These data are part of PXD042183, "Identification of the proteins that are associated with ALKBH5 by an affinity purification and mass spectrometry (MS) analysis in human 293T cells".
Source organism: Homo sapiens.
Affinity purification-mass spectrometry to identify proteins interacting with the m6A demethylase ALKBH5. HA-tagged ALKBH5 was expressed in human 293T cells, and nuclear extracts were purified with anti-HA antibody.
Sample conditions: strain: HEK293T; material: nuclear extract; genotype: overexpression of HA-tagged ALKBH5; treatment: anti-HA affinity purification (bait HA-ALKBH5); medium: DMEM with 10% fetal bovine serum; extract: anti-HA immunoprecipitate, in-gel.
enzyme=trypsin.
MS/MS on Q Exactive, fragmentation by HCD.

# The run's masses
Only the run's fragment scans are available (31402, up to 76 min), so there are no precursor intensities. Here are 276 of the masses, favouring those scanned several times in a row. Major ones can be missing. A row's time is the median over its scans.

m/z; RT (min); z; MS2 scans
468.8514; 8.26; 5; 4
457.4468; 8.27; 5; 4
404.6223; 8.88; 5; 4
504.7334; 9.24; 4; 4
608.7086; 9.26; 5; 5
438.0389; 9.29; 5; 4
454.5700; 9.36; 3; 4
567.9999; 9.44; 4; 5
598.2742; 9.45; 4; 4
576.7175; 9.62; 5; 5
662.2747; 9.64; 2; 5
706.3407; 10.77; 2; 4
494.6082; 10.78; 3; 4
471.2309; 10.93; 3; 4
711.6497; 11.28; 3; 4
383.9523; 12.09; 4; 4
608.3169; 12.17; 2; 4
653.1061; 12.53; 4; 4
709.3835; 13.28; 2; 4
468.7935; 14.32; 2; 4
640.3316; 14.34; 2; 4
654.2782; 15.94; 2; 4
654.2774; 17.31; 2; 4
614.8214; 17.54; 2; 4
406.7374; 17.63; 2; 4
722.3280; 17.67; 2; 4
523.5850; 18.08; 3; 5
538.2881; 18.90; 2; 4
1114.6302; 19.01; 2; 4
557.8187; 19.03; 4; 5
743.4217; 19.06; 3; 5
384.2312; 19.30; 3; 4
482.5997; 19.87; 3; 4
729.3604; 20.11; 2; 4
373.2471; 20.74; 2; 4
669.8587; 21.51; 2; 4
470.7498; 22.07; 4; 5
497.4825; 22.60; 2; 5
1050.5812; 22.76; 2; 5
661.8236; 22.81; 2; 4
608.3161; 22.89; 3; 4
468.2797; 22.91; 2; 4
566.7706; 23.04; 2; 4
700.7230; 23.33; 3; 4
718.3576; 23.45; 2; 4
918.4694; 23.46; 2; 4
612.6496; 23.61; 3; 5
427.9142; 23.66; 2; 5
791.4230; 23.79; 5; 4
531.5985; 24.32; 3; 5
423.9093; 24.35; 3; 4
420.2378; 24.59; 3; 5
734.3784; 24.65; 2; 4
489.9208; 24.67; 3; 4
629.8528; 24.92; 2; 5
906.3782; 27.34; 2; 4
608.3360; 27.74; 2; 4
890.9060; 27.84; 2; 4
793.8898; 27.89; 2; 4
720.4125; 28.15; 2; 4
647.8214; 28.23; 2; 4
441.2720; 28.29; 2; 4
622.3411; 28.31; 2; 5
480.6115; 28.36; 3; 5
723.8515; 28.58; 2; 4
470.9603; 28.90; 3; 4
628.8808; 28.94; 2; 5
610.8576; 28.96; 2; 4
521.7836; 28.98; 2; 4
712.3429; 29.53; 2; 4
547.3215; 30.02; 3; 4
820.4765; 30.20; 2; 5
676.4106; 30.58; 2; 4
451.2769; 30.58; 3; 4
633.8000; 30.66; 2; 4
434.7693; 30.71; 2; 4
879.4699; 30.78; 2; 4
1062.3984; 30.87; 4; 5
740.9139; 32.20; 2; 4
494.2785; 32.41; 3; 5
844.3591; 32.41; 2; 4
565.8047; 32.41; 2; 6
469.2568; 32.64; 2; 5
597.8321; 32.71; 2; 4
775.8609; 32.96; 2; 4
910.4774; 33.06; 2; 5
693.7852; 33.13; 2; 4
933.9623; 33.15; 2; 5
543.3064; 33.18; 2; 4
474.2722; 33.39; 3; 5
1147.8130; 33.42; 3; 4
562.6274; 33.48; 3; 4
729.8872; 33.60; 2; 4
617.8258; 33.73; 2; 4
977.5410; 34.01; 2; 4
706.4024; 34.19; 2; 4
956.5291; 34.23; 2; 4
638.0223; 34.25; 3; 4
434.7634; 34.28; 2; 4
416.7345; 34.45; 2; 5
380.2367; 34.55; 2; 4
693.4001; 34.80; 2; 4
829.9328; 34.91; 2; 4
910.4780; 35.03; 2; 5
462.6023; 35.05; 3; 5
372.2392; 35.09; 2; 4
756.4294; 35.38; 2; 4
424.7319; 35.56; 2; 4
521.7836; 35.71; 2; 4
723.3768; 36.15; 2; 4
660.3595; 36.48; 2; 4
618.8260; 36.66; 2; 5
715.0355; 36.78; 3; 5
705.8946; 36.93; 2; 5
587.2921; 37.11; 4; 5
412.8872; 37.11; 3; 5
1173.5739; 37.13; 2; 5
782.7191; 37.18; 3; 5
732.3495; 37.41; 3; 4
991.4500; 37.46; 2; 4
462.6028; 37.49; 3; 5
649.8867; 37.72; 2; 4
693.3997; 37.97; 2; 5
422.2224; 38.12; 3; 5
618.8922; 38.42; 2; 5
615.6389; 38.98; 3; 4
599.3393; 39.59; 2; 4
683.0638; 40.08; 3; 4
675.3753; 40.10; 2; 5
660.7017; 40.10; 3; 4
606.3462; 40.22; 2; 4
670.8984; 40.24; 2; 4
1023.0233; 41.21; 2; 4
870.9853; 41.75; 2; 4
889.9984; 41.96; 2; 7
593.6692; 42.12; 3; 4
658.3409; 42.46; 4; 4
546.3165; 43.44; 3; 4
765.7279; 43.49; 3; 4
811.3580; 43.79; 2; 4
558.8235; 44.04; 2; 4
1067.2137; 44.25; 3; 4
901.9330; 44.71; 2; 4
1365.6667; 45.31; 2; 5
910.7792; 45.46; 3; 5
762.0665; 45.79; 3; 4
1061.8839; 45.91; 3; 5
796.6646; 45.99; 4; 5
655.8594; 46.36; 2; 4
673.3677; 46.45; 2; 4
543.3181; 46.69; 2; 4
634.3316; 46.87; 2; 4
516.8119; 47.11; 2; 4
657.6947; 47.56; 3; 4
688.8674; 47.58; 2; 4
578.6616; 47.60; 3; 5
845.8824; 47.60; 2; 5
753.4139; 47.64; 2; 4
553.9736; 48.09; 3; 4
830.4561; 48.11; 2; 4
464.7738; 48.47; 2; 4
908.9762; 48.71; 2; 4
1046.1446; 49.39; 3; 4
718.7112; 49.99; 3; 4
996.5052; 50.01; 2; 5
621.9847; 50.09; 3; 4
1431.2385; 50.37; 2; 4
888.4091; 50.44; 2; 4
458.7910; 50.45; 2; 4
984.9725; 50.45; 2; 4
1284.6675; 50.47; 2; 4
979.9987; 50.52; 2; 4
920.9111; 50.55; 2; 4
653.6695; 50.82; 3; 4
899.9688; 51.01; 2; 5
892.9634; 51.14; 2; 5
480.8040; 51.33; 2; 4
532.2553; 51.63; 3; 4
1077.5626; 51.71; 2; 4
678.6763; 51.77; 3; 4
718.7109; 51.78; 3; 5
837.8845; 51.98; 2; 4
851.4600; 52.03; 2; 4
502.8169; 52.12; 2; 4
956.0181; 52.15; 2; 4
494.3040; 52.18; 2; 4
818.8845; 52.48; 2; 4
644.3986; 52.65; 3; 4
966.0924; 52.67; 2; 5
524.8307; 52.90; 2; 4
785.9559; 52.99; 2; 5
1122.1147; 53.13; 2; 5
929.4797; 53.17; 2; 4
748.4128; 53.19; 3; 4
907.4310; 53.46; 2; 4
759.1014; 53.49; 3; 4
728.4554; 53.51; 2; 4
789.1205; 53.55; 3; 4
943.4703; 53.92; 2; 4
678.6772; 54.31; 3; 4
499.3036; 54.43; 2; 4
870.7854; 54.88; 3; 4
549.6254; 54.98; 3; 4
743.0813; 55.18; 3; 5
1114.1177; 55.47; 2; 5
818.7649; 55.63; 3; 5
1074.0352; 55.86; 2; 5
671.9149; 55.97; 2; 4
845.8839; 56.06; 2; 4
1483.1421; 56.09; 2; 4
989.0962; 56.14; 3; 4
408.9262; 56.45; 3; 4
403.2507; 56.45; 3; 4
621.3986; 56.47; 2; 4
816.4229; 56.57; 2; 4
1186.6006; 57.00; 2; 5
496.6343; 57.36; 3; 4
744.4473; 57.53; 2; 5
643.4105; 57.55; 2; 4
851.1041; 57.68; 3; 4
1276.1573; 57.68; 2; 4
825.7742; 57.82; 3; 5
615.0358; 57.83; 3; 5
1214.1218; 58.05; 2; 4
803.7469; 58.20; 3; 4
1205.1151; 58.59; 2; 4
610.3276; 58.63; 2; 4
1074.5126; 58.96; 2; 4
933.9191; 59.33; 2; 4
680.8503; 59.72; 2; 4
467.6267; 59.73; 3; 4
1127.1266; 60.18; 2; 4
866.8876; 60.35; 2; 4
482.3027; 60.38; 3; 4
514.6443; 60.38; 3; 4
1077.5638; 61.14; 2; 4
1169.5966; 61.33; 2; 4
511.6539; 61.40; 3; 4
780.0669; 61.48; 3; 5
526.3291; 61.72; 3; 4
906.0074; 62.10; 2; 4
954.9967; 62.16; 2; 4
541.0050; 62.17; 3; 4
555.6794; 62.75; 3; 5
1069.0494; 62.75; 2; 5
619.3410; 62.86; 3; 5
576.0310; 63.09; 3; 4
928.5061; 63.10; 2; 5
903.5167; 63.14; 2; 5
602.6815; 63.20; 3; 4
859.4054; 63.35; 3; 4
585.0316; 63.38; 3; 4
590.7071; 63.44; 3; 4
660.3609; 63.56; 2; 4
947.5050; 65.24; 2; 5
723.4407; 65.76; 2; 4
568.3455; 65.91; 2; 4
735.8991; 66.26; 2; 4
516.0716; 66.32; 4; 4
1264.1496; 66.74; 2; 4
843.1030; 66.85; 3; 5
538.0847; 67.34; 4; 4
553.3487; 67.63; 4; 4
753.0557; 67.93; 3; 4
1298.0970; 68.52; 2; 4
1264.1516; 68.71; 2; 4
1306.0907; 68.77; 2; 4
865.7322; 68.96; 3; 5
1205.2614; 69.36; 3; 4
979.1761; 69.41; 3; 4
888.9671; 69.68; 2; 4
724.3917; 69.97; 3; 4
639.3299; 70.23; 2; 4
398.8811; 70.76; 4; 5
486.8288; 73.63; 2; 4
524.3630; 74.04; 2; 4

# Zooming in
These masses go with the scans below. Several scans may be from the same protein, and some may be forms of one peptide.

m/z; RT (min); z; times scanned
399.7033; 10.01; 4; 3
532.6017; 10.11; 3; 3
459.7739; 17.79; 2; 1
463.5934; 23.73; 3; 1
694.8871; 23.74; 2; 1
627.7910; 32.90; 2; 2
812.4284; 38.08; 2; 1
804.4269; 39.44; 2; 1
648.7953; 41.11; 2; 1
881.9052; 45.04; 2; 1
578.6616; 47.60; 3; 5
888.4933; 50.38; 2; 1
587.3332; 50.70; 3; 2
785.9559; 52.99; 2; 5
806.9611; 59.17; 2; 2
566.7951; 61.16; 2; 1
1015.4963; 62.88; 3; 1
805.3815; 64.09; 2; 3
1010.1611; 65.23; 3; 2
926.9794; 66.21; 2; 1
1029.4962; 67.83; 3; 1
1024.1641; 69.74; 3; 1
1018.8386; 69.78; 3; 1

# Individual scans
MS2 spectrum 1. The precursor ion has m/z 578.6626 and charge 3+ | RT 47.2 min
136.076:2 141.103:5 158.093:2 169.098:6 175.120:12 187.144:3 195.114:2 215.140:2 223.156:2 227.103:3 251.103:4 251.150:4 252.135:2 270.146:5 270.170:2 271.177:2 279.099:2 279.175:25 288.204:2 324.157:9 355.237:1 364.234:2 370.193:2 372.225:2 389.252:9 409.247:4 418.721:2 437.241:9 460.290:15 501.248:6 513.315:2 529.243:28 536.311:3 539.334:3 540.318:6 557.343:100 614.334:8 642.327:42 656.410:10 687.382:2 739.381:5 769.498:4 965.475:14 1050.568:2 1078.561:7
Proposed peptide: DYLHLPPEIVPATLR
Assignment confidence: 99%
From: Small ribosomal subunit protein eS10 (RPS10, P46783)
Ion assignments: {"imm Y": 136.076, "int PA-28": 141.103, "y1-17": 158.093, "int PA": 169.098, "y1": 175.120, "int TL-28": 187.144, "int PP": 195.114, "int TL": 215.140, "int LH-28": 223.156, "int PE": 227.103, "a2": 251.103, "int LH": 251.150, "int PAT-18": 252.135, "int PAT": 270.146, "y5-18(2+)": 270.170, "y2-17": 271.177, "b2": 279.099, "y5(2+)": 279.175, "y2": 288.204, "int PPE": 324.157, "int LHL": 364.234, "b6(2+)": 370.193, "y3-17": 372.225, "y3": 389.252, "b7(2+)": 418.721, "int LPPE": 437.241, "y4": 460.290, "a4": 501.248, "b4": 529.243, "int PPEIV": 536.311, "y5-18": 539.334, "y5-17": 540.318, "y5": 557.343, "a5": 614.334, "b5": 642.327, "y6": 656.410, "b6": 739.381, "y7": 769.498, "b8": 965.475, "a9": 1050.568, "b9": 1078.561}

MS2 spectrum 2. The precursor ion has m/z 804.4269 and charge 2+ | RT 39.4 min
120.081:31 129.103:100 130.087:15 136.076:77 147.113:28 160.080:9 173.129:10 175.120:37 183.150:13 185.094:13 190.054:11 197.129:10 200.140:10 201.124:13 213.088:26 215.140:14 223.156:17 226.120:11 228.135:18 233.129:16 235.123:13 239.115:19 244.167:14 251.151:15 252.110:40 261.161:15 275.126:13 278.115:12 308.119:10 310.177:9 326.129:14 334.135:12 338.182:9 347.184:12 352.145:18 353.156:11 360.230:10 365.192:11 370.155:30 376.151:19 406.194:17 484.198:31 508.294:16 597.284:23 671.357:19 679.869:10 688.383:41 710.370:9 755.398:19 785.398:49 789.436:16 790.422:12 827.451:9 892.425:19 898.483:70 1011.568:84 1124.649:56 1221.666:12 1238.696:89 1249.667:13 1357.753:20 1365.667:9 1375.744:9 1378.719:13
Proposed peptide: MTHNLLLNYGLYR
Assignment confidence: 99%
From: Histone deacetylase 1 (HDAC1, Q13547) (or a close relative)
Ion assignments: {"imm Y": 136.076, "y1": 175.120, "int NL-28": 200.140, "int NL": 228.135, "int TH": 239.115, "int HN": 252.110, "int NY": 278.115, "y2": 338.182, "b3-18": 352.145, "int THN": 353.156, "int HNL": 365.192, "b3": 370.155, "b4": 484.198, "y4": 508.294, "b5": 597.284, "y5": 671.357, "y11-17(2+)": 679.869, "y11(2+)": 688.383, "b6": 710.370, "y6": 785.398, "y7": 898.483, "y8": 1011.568, "y9": 1124.649, "y10-17": 1221.666, "y10": 1238.696, "y11": 1375.744}

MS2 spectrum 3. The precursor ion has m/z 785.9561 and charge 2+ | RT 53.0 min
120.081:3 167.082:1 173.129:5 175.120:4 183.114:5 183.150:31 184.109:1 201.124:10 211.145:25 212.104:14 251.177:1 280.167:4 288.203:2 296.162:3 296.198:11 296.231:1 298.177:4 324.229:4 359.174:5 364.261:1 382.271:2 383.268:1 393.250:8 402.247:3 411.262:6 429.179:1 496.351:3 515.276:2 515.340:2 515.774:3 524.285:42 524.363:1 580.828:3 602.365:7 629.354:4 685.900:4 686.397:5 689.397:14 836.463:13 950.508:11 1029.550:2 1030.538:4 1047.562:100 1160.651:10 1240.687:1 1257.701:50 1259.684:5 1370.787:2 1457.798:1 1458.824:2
Proposed peptide: ISLPLPNFSSLNLR
Assignment confidence: 99%
From: Vimentin (VIM, P08670)
Ion assignments: {"imm F": 120.081, "a2": 173.129, "y1": 175.120, "b2-18": 183.114, "int LP-28": 183.150, "int PN-28": 184.109, "b2": 201.124, "int LP": 211.145, "int PN": 212.104, "int SLP-18": 280.167, "y2": 288.203, "b3-18": 296.198, "int SLP": 298.177, "int LPL": 324.229, "int PNF": 359.174, "a4": 383.268, "b4-18": 393.250, "y3": 402.247, "b4": 411.262, "y9-18(2+)": 515.276, "y9-17(2+)": 515.774, "y9(2+)": 524.285, "y10(2+)": 580.828, "y5": 602.365, "y11(2+)": 629.354, "y12(2+)": 685.900, "y12(2+) 13C": 686.397, "y6": 689.397, "y7": 836.463, "y8": 950.508, "y9-18": 1029.550, "y9-17": 1030.538, "y9": 1047.562, "y10": 1160.651, "y11": 1257.701, "y12": 1370.787}

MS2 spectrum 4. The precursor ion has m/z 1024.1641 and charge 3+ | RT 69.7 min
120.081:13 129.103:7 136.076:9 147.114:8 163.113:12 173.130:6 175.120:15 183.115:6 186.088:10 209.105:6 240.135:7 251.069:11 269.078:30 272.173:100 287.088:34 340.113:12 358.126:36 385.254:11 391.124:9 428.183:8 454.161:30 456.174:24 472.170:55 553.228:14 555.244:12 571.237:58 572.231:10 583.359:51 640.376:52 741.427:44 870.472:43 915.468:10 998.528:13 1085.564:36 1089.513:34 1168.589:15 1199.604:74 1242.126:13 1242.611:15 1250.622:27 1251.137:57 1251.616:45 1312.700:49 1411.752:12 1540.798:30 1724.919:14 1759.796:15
Proposed peptide: (ac)-EDANVFASAMMHALEVLNSQETGPTLPR
Assignment confidence: 85%
From: Protein enabled homolog (ENAH, Q8N8S7)
Ion assignments: {"imm F": 120.081, "y1": 175.120, "int AN": 186.088, "int HA": 209.105, "b2-18": 269.078, "y2": 272.173, "b2": 287.088, "b3-18": 340.113, "b3": 358.126, "y3": 385.254, "b4-18": 454.161, "b4": 472.170, "b5-18": 553.228, "b5": 571.237, "y5": 583.359, "y6": 640.376, "y7": 741.427, "y8": 870.472, "y9": 998.528, "y10": 1085.564, "y22-17(2+)": 1168.589, "y11": 1199.604, "y23-17(2+)": 1242.126, "y23(2+)": 1250.622, "y12": 1312.700, "y13": 1411.752, "y14": 1540.798, "y16": 1724.919}

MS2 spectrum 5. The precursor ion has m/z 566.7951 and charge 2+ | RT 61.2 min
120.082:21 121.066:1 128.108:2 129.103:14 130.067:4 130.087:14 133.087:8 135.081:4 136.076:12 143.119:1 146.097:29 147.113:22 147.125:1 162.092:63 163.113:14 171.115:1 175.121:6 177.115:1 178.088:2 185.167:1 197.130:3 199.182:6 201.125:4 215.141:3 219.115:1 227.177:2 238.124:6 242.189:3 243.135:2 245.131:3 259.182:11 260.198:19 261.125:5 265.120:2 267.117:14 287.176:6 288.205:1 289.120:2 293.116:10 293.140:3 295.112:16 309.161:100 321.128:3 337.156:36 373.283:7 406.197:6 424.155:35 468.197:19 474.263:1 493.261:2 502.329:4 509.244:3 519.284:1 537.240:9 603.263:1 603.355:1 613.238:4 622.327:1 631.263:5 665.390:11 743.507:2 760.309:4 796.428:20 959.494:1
Proposed peptide: (+26)-FYMYEILK
Assignment confidence: 60%
Runners-up: (+26)-FYMYELLK, 25%
From: Casein kinase II subunit alpha (CSNK2A1, P68400) (or a close relative)
Ion assignments (best match): {"imm F": 120.082, "y1-18": 129.103, "y1-17": 130.087, "imm Y": 136.076, "a1": 146.097, "y1": 147.113, "int IL-28": 199.182, "int EI-28": 215.141, "int IL": 227.177, "y2-18": 242.189, "int EI": 243.135, "y2": 260.198, "int YE-28": 265.120, "int YM-28": 267.117, "int YE": 293.116, "int YM": 295.112, "a2": 309.161, "b2": 337.156, "y3": 373.283, "int YEI": 406.197, "int MYE": 424.155, "b3": 468.197, "y4": 502.329, "int YEIL": 519.284, "int MYEI": 537.240, "a4": 603.263, "b4": 631.263, "y5": 665.390, "b5": 760.309, "y6": 796.428, "y7": 959.494}

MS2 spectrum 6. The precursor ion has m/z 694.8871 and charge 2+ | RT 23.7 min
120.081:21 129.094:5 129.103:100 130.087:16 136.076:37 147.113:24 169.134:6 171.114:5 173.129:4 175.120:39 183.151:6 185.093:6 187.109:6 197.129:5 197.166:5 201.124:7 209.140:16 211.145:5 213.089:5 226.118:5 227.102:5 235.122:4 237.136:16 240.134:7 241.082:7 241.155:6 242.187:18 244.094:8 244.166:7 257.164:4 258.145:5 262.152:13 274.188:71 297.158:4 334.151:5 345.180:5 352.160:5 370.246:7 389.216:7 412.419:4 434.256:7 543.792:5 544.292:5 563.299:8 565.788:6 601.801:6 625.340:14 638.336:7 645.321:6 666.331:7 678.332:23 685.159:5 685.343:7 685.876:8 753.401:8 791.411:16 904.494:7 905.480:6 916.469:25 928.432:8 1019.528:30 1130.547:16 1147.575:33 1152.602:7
Proposed peptide: LKQDILDEMRK
Assignment confidence: 99%
From: Protein enabled homolog (ENAH, Q8N8S7)
Ion assignments: {"y1-18": 129.103, "y1-17": 130.087, "y1": 147.113, "b2": 242.187, "b3": 370.246, "y3": 434.256, "y4": 563.299, "y10(2+)": 638.336, "y5": 678.332, "precursor-18(2+)": 685.876, "y6": 791.411, "y7": 904.494, "y8": 1019.528, "y9-17": 1130.547, "y9": 1147.575}

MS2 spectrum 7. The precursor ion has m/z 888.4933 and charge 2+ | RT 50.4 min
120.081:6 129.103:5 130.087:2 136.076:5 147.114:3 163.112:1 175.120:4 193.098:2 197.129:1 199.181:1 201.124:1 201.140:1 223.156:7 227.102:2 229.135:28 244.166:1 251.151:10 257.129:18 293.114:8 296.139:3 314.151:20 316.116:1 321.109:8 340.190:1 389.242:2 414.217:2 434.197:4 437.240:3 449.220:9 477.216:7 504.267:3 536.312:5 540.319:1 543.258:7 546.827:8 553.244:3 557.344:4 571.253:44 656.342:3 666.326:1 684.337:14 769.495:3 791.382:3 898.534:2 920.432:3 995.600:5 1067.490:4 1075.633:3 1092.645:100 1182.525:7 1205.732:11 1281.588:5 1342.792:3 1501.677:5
Compared with scan 1, the neutral mass is about 42.01 Da heavier. Shared peaks include that scan's y1, y5 and y7. Moved by the same mass: scan 1's b2 to 321.109, b4 to 571.253, b5 to 684.337.
Proposed peptide: (ac)-DYLHLPPEIVPATLR
Assignment confidence: 85%
From: Small ribosomal subunit protein eS10 (RPS10, P46783)
Ion assignments: {"imm Y": 136.076, "y1": 175.120, "int VP": 197.129, "int LH-28": 223.156, "int PE": 227.102, "int LH": 251.151, "a2": 293.114, "b2": 321.109, "int PEI": 340.190, "int YLH": 414.217, "b3": 434.197, "int LPPE": 437.240, "int PPEIV": 536.312, "y5-17": 540.319, "a4": 543.258, "y10(2+)": 546.827, "b4-18": 553.244, "y5": 557.344, "b4": 571.253, "a5": 656.342, "b5-18": 666.326, "b5": 684.337, "y7": 769.495, "y8": 898.534, "y9": 995.600, "y10": 1092.645, "y11": 1205.732, "y12": 1342.792}

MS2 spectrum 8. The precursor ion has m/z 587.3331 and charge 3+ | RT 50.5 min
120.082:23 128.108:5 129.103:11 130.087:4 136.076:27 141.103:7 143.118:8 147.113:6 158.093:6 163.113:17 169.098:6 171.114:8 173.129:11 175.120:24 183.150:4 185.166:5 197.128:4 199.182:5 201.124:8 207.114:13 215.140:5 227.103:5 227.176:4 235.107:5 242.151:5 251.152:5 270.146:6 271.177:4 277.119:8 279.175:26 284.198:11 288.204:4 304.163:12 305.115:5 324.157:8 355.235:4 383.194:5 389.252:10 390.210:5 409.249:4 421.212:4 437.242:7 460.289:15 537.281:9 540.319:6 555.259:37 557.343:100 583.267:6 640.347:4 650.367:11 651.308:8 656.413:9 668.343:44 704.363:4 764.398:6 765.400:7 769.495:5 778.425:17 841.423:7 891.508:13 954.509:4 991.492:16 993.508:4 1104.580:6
Against scan 1, this peptide measures about 26.01 Da heavier. Recurring here: scan 1's y1, y2, y3, y4, y5, y5(2+), y6 and y7. Moved by the same mass: that scan's b2 to 305.115, b4 to 555.259, b5 to 668.343, b6 to 765.400, b8 to 991.492.
Proposed peptide: (+26)-DYLHLPPEIVPATLR
Assignment confidence: 85%
From: Small ribosomal subunit protein eS10 (RPS10, P46783)
Ion assignments: {"imm Y": 136.076, "int PA-28": 141.103, "y1-17": 158.093, "int PA": 169.098, "y1": 175.120, "int VP": 197.128, "int TL": 215.140, "int PE": 227.103, "int LH": 251.152, "int PAT": 270.146, "y2-17": 271.177, "a2": 277.119, "y5(2+)": 279.175, "y2": 288.204, "b2": 305.115, "int PPE": 324.157, "y3": 389.252, "int LPPE": 437.242, "y4": 460.289, "y5-17": 540.319, "b4": 555.259, "y5": 557.343, "a5": 640.347, "y6": 656.413, "b5": 668.343, "b6": 765.400, "y7": 769.495, "b8": 991.492, "b9": 1104.580}

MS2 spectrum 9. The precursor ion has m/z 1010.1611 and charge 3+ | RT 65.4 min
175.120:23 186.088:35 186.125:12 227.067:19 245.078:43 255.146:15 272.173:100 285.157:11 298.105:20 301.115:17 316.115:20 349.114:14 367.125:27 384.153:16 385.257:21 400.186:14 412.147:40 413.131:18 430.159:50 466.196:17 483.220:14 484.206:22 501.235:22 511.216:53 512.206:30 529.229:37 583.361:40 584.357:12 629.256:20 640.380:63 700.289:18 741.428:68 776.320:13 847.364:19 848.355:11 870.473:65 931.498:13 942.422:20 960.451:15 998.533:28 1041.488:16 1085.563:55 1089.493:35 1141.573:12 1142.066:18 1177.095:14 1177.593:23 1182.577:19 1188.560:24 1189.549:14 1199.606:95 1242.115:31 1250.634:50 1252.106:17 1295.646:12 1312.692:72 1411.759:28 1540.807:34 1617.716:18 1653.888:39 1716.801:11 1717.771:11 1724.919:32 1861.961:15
Compared with scan 4, this peptide measures about 42.01 Da lighter. The peaks in common include that scan's y9, y10, y11, y12, y13, y14, y16 and y23(2+). Moved by the same mass: that scan's b2 to 245.078, b3 to 316.115, b4 to 430.159, b5 to 529.229.
Proposed peptide: EDANVFASAMMHALEVLNSQETGPTLPR
Assignment confidence: 99%
From: Protein enabled homolog (ENAH, Q8N8S7)
Ion assignments: {"y1": 175.120, "int AN": 186.088, "b2-18": 227.067, "b2": 245.078, "y2-17": 255.146, "y2": 272.173, "int ANV": 285.157, "b3-18": 298.105, "int DAN": 301.115, "b3": 316.115, "y3": 385.257, "int DANV": 400.186, "b4-18": 412.147, "b4-17": 413.131, "b4": 430.159, "a5": 501.235, "b5-18": 511.216, "b5-17": 512.206, "b5": 529.229, "y5": 583.361, "y6": 640.380, "y7": 741.428, "y8": 870.473, "y17(2+)": 931.498, "y9": 998.533, "y10": 1085.563, "y21(2+)": 1141.573, "y21(2+) 13C": 1142.066, "y22(2+)": 1177.095, "y22(2+) 13C": 1177.593, "y11-17": 1182.577, "y11": 1199.606, "y23-17(2+)": 1242.115, "y23(2+)": 1250.634, "y12": 1312.692, "y13": 1411.759, "y14": 1540.807, "b15": 1617.716, "y15": 1653.888, "y16": 1724.919}

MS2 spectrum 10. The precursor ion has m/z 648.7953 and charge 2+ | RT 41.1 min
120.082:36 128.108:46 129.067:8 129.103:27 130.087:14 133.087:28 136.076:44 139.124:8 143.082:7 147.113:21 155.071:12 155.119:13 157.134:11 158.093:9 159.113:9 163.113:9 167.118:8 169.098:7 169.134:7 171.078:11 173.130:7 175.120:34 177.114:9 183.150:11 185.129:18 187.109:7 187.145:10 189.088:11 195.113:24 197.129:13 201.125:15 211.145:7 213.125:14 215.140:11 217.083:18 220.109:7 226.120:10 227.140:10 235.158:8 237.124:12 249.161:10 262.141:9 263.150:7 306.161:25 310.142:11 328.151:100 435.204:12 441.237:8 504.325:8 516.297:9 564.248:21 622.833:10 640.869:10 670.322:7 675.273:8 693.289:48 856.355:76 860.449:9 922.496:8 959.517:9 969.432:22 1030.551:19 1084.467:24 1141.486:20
Proposed peptide: (ac)-LGDLYEEEMR
Assignment confidence: 85%
From: Vimentin (VIM, P08670)
Ion assignments: {"a1": 128.108, "imm Y": 136.076, "y1-17": 158.093, "y1": 175.120, "a2": 185.129, "b2-18": 195.113, "b2": 213.125, "y2": 306.161, "b3-18": 310.142, "b3": 328.151, "y3": 435.204, "b4": 441.237, "y4": 564.248, "y5": 693.289, "y6": 856.355, "y7": 969.432, "y8": 1084.467, "y9": 1141.486}

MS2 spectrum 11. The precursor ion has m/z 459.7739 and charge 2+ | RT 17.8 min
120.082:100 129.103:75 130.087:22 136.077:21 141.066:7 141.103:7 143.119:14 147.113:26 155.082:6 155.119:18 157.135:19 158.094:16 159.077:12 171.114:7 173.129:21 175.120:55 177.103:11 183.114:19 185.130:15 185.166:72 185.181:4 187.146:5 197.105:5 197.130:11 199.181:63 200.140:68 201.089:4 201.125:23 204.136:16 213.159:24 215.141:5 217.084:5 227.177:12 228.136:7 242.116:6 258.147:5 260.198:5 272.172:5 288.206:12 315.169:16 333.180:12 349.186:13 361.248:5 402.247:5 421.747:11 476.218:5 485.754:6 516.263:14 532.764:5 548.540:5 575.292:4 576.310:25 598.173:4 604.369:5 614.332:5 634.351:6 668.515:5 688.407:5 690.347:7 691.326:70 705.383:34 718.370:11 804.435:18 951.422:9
Proposed peptide: LVATSLEGK as its M+1 isotope
Assignment confidence: 90%
Ion assignments: {"y1-18": 129.103, "y1-17": 130.087, "y1": 147.113, "a2": 185.166, "y2": 204.136, "b2": 213.159, "y5-18(2+)": 258.147, "y3-18": 315.169, "y3": 333.180, "y5-17": 516.263, "y6": 634.351, "y7": 705.383, "y8": 804.435}

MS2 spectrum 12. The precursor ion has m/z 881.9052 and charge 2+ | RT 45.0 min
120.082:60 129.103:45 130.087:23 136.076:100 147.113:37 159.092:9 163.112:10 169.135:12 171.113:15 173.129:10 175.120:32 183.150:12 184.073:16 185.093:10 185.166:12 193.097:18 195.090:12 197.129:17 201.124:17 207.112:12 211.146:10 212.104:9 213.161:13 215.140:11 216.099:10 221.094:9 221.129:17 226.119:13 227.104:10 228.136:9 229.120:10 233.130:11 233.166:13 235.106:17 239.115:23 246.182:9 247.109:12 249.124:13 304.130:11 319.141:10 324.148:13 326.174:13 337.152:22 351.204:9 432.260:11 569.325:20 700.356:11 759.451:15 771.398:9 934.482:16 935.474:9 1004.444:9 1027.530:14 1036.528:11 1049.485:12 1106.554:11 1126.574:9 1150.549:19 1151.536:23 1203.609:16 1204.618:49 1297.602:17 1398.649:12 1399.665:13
Proposed peptide: GSGYTFTDYAMHWVK
Assignment confidence: 99%
Ion assignments: {"imm F": 120.082, "y1-18": 129.103, "y1-17": 130.087, "imm Y": 136.076, "y1": 147.113, "imm W": 159.092, "b3-18": 184.073, "y2": 246.182, "y3": 432.260, "y4": 569.325, "y5": 700.356, "y6": 771.398, "y8": 1049.485, "y9": 1150.549, "y10": 1297.602, "y11": 1398.649, "y11 13C": 1399.665}

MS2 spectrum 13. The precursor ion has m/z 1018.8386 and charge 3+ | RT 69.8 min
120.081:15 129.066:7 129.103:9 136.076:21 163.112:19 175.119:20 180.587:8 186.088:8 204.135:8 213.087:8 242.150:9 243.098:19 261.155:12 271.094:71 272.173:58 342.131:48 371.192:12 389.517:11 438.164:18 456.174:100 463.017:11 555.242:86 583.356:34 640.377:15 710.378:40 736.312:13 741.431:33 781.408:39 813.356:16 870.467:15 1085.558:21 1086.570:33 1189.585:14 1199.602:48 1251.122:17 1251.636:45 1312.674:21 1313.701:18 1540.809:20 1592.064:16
Relative to scan 9, this peptide measures about 26.03 Da heavier. Recurring here: scan 9's y5, y6, y7, y8, y10, y11, y12 and y14.
Proposed peptide: (+26)-EDANVFASAMMHALEVLNSQETGPTLPR
Assignment confidence: 90%
From: Protein enabled homolog (ENAH, Q8N8S7)
Ion assignments: {"imm F": 120.081, "y1": 175.119, "int AN": 186.088, "a2": 243.098, "b2": 271.094, "y2": 272.173, "b3": 342.131, "b4-18": 438.164, "b4": 456.174, "b5": 555.242, "y5": 583.356, "y6": 640.377, "y7": 741.431, "b15-18(2+)": 813.356, "y8": 870.467, "y10": 1085.558, "y11": 1199.602, "y12": 1312.674, "y14": 1540.809}

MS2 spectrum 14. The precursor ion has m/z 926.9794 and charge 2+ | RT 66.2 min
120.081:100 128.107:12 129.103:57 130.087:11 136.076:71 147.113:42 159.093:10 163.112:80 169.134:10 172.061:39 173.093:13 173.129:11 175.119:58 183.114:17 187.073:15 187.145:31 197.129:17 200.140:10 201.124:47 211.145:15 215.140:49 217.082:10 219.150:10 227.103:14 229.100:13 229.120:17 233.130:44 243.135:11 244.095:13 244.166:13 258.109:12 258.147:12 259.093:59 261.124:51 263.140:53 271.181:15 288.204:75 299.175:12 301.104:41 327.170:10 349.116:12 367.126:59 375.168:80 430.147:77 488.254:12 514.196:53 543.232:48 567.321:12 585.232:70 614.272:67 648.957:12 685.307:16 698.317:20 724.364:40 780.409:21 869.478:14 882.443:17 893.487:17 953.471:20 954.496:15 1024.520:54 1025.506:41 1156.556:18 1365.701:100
Proposed peptide: (+26)-SFNLPMLMLGGGGYTIR
Assignment confidence: 85%
From: Histone deacetylase 1 (HDAC1, Q13547)
Ion assignments: {"imm F": 120.081, "imm Y": 136.076, "y1": 175.119, "a2": 233.130, "b2": 261.124, "y2-17": 271.181, "y2": 288.204, "b3": 375.168, "b4": 488.254, "y8": 780.409, "y9": 893.487, "y10": 1024.520, "y13": 1365.701}

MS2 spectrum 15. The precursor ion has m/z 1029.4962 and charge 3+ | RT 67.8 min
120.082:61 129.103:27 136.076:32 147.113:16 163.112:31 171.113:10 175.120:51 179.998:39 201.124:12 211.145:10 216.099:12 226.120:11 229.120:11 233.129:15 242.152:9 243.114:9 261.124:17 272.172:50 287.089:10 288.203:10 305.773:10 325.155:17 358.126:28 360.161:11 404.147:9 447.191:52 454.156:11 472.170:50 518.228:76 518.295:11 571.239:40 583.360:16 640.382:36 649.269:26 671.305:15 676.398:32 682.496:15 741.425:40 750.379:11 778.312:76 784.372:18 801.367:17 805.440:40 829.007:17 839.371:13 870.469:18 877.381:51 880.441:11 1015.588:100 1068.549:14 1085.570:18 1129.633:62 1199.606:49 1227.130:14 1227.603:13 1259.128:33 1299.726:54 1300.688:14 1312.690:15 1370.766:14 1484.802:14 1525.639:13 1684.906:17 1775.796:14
Proposed peptide: (ac)-EDANVFASAM(ox)MHALEVLNSQETGPTLPR
Assignment confidence: 20%
Runners-up: (ac)-EDANVFASAMM(ox)HALEVLNSQETGPTLPR, 20%
From: Protein enabled homolog (ENAH, Q8N8S7), if the peptide is right
Ion assignments (best match): {"imm F": 120.082, "y1": 175.120, "y2": 272.172, "b2": 287.089, "b3": 358.126, "b4-18": 454.156, "b4": 472.170, "b5": 571.239, "y5": 583.360, "y6": 640.382, "y7": 741.425, "y8": 870.469, "y10-17": 1068.549, "y10": 1085.570, "y11": 1199.606, "y12": 1312.690}

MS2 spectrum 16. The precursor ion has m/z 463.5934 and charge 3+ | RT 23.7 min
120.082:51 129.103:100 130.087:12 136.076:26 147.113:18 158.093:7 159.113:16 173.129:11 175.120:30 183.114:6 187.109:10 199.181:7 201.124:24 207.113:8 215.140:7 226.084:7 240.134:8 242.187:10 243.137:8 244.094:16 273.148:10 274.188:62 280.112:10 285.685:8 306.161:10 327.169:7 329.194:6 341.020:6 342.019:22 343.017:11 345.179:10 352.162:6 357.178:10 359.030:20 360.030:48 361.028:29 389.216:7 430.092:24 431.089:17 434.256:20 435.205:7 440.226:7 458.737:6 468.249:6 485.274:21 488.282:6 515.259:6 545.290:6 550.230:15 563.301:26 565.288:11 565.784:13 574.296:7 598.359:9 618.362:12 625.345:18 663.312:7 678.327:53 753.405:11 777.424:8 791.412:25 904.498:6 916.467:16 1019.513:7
The same neutral mass as scan 6, in a different charge state and at about the same time. Shared peaks include that scan's b2, y1, y3, y4, y5, y6 and y7.
Proposed peptide: LKQDILDEMRK
Assignment confidence: 99%
From: Protein enabled homolog (ENAH, Q8N8S7)
Ion assignments: {"y1-18": 129.103, "y1-17": 130.087, "y1": 147.113, "b2": 242.187, "y4-18(2+)": 273.148, "int QDI": 357.178, "y3": 434.256, "b4-17": 468.249, "b4": 485.274, "y4-18": 545.290, "y4": 563.301, "y9-18(2+)": 565.288, "y9-17(2+)": 565.784, "y9(2+)": 574.296, "b5": 598.359, "y5": 678.327, "y6": 791.412, "y7": 904.498}

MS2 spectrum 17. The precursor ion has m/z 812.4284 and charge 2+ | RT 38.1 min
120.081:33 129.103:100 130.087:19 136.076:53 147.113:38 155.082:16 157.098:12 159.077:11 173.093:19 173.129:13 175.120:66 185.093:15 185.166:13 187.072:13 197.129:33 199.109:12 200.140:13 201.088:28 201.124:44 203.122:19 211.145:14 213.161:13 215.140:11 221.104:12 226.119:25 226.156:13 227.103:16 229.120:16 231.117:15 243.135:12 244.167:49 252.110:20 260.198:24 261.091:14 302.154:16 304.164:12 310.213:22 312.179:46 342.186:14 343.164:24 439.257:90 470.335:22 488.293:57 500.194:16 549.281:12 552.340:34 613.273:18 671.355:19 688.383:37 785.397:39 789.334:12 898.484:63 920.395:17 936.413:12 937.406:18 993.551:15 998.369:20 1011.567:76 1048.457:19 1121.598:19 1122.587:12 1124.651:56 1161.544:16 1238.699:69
Relative to scan 2, the neutral mass is about 16.00 Da heavier. Recurring here: that scan's y1, y5, y6, y7, y8, y9, y10 and y11(2+). Shifted by that mass: that scan's b4 to 500.194.
Proposed peptide: M(ox)THNLLLNYGLYR
Assignment confidence: 99%
From: Histone deacetylase 1 (HDAC1, Q13547) (or a close relative)
Ion assignments: {"imm Y": 136.076, "y1": 175.120, "b2-64": 185.093, "b4": 500.194, "b5-64": 549.281, "y5": 671.355, "y11(2+)": 688.383, "y6": 785.397, "y7": 898.484, "y8": 1011.567, "y9": 1124.651, "y10": 1238.699}

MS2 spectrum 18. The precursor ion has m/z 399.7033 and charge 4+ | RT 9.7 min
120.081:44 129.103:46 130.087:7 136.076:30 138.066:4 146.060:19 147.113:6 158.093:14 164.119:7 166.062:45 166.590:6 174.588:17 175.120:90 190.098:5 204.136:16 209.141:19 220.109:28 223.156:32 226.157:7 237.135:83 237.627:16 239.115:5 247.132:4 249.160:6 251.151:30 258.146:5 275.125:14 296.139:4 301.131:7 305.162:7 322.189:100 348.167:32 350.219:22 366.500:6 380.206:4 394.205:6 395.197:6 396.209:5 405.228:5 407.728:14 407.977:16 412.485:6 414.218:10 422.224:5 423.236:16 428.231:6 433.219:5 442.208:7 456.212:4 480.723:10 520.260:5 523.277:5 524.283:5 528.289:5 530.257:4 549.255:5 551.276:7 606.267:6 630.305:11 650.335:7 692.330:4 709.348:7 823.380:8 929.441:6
Proposed peptide: VHIYHHTGNNTFR
Assignment confidence: 99%
From: Protein enabled homolog (ENAH, Q8N8S7)
Ion assignments: {"imm F": 120.081, "imm Y": 136.076, "y1-17": 158.093, "y1": 175.120, "a2": 209.141, "int HI-28": 223.156, "b2": 237.135, "int HT": 239.115, "int HH-28": 247.132, "int HI": 251.151, "int HH": 275.125, "int HTG": 296.139, "int YH": 301.131, "y2-17": 305.162, "y2": 322.189, "b3": 350.219, "b6(2+)": 394.205, "precursor-18(4+)": 395.197, "y3-18": 405.228, "y3": 423.236, "b9(2+)": 530.257, "int HIYH": 551.276}

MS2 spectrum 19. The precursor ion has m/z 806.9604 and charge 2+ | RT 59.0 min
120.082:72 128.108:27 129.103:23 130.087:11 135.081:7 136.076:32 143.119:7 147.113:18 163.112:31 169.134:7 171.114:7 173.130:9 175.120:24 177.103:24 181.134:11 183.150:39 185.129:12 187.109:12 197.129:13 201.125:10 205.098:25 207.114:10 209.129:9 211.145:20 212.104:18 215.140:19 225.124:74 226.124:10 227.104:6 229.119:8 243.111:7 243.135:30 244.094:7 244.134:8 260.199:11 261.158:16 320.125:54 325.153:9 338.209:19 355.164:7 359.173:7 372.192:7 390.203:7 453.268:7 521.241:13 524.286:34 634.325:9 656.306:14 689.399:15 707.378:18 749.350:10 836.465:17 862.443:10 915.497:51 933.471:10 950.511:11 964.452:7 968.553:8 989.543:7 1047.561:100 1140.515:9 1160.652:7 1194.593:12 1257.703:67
Compared with scan 3, this peptide measures about 42.01 Da heavier. Shared peaks include scan 3's y1, y6, y7, y8, y9, y9(2+), y10 and y11. Moved by the same mass: scan 3's b2 to 243.135, b4 to 453.268.
Proposed peptide: (ac)-ISLPLPNFSSLNLR
Assignment confidence: 85%
From: Vimentin (VIM, P08670)
Ion assignments: {"imm F": 120.082, "a1": 128.108, "int SL-28": 173.130, "y1": 175.120, "int LP-28": 183.150, "int SL": 201.125, "int LP": 211.145, "int PN": 212.104, "a2": 215.140, "b2-18": 225.124, "b2": 243.135, "b3-18": 338.209, "int PNF": 359.173, "b4": 453.268, "y9(2+)": 524.286, "y6": 689.399, "y7": 836.465, "y8-17": 933.471, "y8": 950.511, "y9": 1047.561, "y10": 1160.652, "y11": 1257.703}

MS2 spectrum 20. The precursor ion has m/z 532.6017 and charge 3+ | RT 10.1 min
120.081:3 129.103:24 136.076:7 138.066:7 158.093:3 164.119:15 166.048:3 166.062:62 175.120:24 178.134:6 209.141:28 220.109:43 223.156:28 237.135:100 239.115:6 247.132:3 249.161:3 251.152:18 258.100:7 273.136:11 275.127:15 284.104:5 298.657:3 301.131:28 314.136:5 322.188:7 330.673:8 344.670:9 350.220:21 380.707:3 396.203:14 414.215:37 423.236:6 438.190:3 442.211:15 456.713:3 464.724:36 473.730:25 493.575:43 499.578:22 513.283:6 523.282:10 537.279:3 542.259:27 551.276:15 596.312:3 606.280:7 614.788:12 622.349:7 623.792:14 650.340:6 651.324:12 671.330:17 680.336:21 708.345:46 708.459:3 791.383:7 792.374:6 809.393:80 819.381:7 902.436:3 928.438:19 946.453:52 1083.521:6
The same neutral mass as scan 18, at another charge and at about the same time. Recurring here: that scan's b2, b3, y1, y2 and y3.
Proposed peptide: VHIYHHTGNNTFR
Assignment confidence: 99%
From: Protein enabled homolog (ENAH, Q8N8S7)
Ion assignments: {"imm F": 120.081, "imm Y": 136.076, "y1-17": 158.093, "y1": 175.120, "a2": 209.141, "int HI-28": 223.156, "b2": 237.135, "int HT": 239.115, "int HH-28": 247.132, "int HI": 251.152, "int YH-28": 273.136, "int HH": 275.127, "int YH": 301.131, "y2": 322.188, "b3": 350.220, "int HIY": 414.215, "y3": 423.236, "int YHH": 438.190, "y8-18(2+)": 464.724, "y8(2+)": 473.730, "y12(3+)": 499.578, "b4": 513.283, "y4": 537.279, "y9(2+)": 542.259, "int HIYH": 551.276, "y10-18(2+)": 614.788, "a5": 622.349, "y10(2+)": 623.792, "b5": 650.340, "y5": 651.324, "y11-18(2+)": 671.330, "y11(2+)": 680.336, "y6": 708.345, "y7-18": 791.383, "y7-17": 792.374, "y7": 809.393, "y8-18": 928.438, "y8": 946.453, "y9": 1083.521}

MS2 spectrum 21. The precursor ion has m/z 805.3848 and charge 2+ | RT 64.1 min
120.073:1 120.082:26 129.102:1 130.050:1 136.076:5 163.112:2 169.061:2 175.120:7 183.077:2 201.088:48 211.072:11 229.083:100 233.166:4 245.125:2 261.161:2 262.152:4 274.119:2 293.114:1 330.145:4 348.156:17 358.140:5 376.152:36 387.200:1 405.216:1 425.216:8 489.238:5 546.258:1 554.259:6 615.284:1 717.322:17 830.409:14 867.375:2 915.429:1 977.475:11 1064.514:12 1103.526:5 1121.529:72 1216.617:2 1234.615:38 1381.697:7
Proposed peptide: (pyro)-QYTLGEFAREQER
Assignment confidence: 85%
From: Cysteine/serine-rich nuclear protein 3 (CSRNP3, Q8WYN3)
Ion assignments: {"imm F": 120.082, "imm Y": 136.076, "y1": 175.120, "a3": 348.156, "b3-18": 358.140, "b3": 376.152, "b4": 489.238, "b5": 546.258, "y8": 1064.514, "y9-18": 1103.526, "y9": 1121.529, "y10-18": 1216.617, "y10": 1234.615}

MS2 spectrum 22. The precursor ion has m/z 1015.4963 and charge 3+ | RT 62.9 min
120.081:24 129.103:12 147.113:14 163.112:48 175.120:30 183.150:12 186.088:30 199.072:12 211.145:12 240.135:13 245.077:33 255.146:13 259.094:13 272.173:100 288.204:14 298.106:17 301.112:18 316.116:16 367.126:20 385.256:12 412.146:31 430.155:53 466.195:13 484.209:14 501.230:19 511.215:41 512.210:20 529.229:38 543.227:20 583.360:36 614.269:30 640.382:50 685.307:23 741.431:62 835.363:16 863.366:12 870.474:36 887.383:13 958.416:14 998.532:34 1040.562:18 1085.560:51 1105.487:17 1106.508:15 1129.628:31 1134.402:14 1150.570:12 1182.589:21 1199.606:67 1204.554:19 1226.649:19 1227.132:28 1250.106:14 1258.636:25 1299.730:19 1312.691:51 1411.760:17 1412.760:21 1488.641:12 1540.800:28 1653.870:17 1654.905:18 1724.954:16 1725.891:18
Relative to scan 9, the neutral mass is about 16.01 Da heavier. Shared peaks include that scan's y8, y9, y10, y11, y12, y13, y14 and y15. Shifted by that mass, divided by the ion's charge: scan 9's y23(2+) to 1258.636.
Proposed peptide: EDANVFASAMM(ox)HALEVLNSQETGPTLPR
Assignment confidence: 55%
Runners-up: EDANVFASAM(ox)MHALEVLNSQETGPTLPR, 45%
From: Protein enabled homolog (ENAH, Q8N8S7)
Ion assignments (best match): {"imm F": 120.081, "y1": 175.120, "int LP-28": 183.150, "int AN": 186.088, "int LP": 211.145, "b2": 245.077, "y2-17": 255.146, "y2": 272.173, "b3-18": 298.106, "b3": 316.116, "y3": 385.256, "b4-18": 412.146, "b4": 430.155, "a5": 501.230, "b5-18": 511.215, "b5": 529.229, "y5": 583.360, "y6": 640.382, "y7": 741.431, "y8": 870.474, "b9-18": 887.383, "y9": 998.532, "y10": 1085.560, "y11-17": 1182.589, "y11": 1199.606, "y23-17(2+)": 1250.106, "y23(2+)": 1258.636, "y12": 1312.691, "y13": 1411.760, "y13 13C": 1412.760, "y14": 1540.800, "y15": 1653.870}

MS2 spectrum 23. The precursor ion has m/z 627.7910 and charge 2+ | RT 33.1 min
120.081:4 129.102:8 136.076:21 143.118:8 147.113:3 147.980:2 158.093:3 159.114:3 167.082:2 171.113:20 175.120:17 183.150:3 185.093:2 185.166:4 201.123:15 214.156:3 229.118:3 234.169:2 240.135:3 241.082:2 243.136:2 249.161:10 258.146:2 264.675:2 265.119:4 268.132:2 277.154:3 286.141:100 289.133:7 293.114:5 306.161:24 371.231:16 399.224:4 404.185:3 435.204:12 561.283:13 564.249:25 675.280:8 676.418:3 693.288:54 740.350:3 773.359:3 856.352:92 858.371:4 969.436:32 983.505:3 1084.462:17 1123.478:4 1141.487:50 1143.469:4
Against scan 10, this peptide measures about 42.01 Da lighter. Recurring here: scan 10's y2, y3, y4, y5, y6, y7, y8 and y9. Shifted by that mass: scan 10's b2 to 171.113, b3 to 286.141, b4 to 399.224.
Proposed peptide: LGDLYEEEMR
Assignment confidence: 99%
From: Vimentin (VIM, P08670)
Ion assignments: {"imm Y": 136.076, "a2": 143.118, "y1-17": 158.093, "b2": 171.113, "y1": 175.120, "int DL-28": 201.123, "int DL": 229.118, "int LY-28": 249.161, "a3": 258.146, "int YE-28": 265.119, "b3-18": 268.132, "int LY": 277.154, "b3": 286.141, "y2-17": 289.133, "int YE": 293.114, "y2": 306.161, "a4": 371.231, "b4": 399.224, "y3": 435.204, "y4": 564.249, "y5-18": 675.280, "y5": 693.288, "y6": 856.352, "y7": 969.436, "y8": 1084.462, "y9-18": 1123.478, "y9": 1141.487}

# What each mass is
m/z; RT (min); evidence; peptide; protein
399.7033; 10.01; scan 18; VHIYHHTGNNTFR; ENAH
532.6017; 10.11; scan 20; VHIYHHTGNNTFR; ENAH
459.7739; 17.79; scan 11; LVATSLEGK as its M+1 isotope; -
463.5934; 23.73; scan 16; LKQDILDEMRK; ENAH
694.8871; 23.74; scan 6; LKQDILDEMRK; ENAH
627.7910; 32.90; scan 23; LGDLYEEEMR; VIM
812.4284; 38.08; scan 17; M(ox)THNLLLNYGLYR; HDAC1 (or a close relative)
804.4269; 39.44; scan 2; MTHNLLLNYGLYR; HDAC1 (or a close relative)
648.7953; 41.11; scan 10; (ac)-LGDLYEEEMR; VIM
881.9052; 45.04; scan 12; GSGYTFTDYAMHWVK; -
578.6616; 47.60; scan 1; DYLHLPPEIVPATLR; RPS10
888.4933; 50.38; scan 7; (ac)-DYLHLPPEIVPATLR; RPS10
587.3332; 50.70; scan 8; (+26)-DYLHLPPEIVPATLR; RPS10
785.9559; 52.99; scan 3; ISLPLPNFSSLNLR; VIM
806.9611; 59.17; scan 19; (ac)-ISLPLPNFSSLNLR; VIM
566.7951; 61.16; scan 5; (+26)-FYMYEILK (I or L uncertain); CSNK2A1 (or a close relative)
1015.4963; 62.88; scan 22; EDANVFASAMM(ox)HALEVLNSQETGPTLPR (site uncertain); ENAH
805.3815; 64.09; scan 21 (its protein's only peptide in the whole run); (pyro)-QYTLGEFAREQER; CSRNP3 (rests on one peptide)
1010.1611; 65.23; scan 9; EDANVFASAMMHALEVLNSQETGPTLPR; ENAH
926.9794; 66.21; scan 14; (+26)-SFNLPMLMLGGGGYTIR; HDAC1
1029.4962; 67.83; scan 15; (ac)-EDANVFASAM(ox)MHALEVLNSQETGPTLPR (only a guess); ENAH, if the peptide is right
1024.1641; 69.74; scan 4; (ac)-EDANVFASAMMHALEVLNSQETGPTLPR; ENAH
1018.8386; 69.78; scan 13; (+26)-EDANVFASAMMHALEVLNSQETGPTLPR; ENAH

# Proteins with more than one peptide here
- Scans 2, 14 and 17: 2 peptides of Histone deacetylase 1 (HDAC1, Q13547). These scans cover residues 37-49 and 290-306 of its 482 residues. 1 of the peptides could also come from a close relative.
- Scans 3, 10, 19 and 23: 2 peptides of Vimentin (VIM, P08670). These scans cover residues 146-155 and 411-424 of its 466 residues.
- Scans 4, 6, 9, 13, 16, 18, 20 and 22: 3 peptides of Protein enabled homolog (ENAH, Q8N8S7). These scans cover residues 35-47, 95-122 and 558-568 of its 591 residues. Scan 15 may belong here too.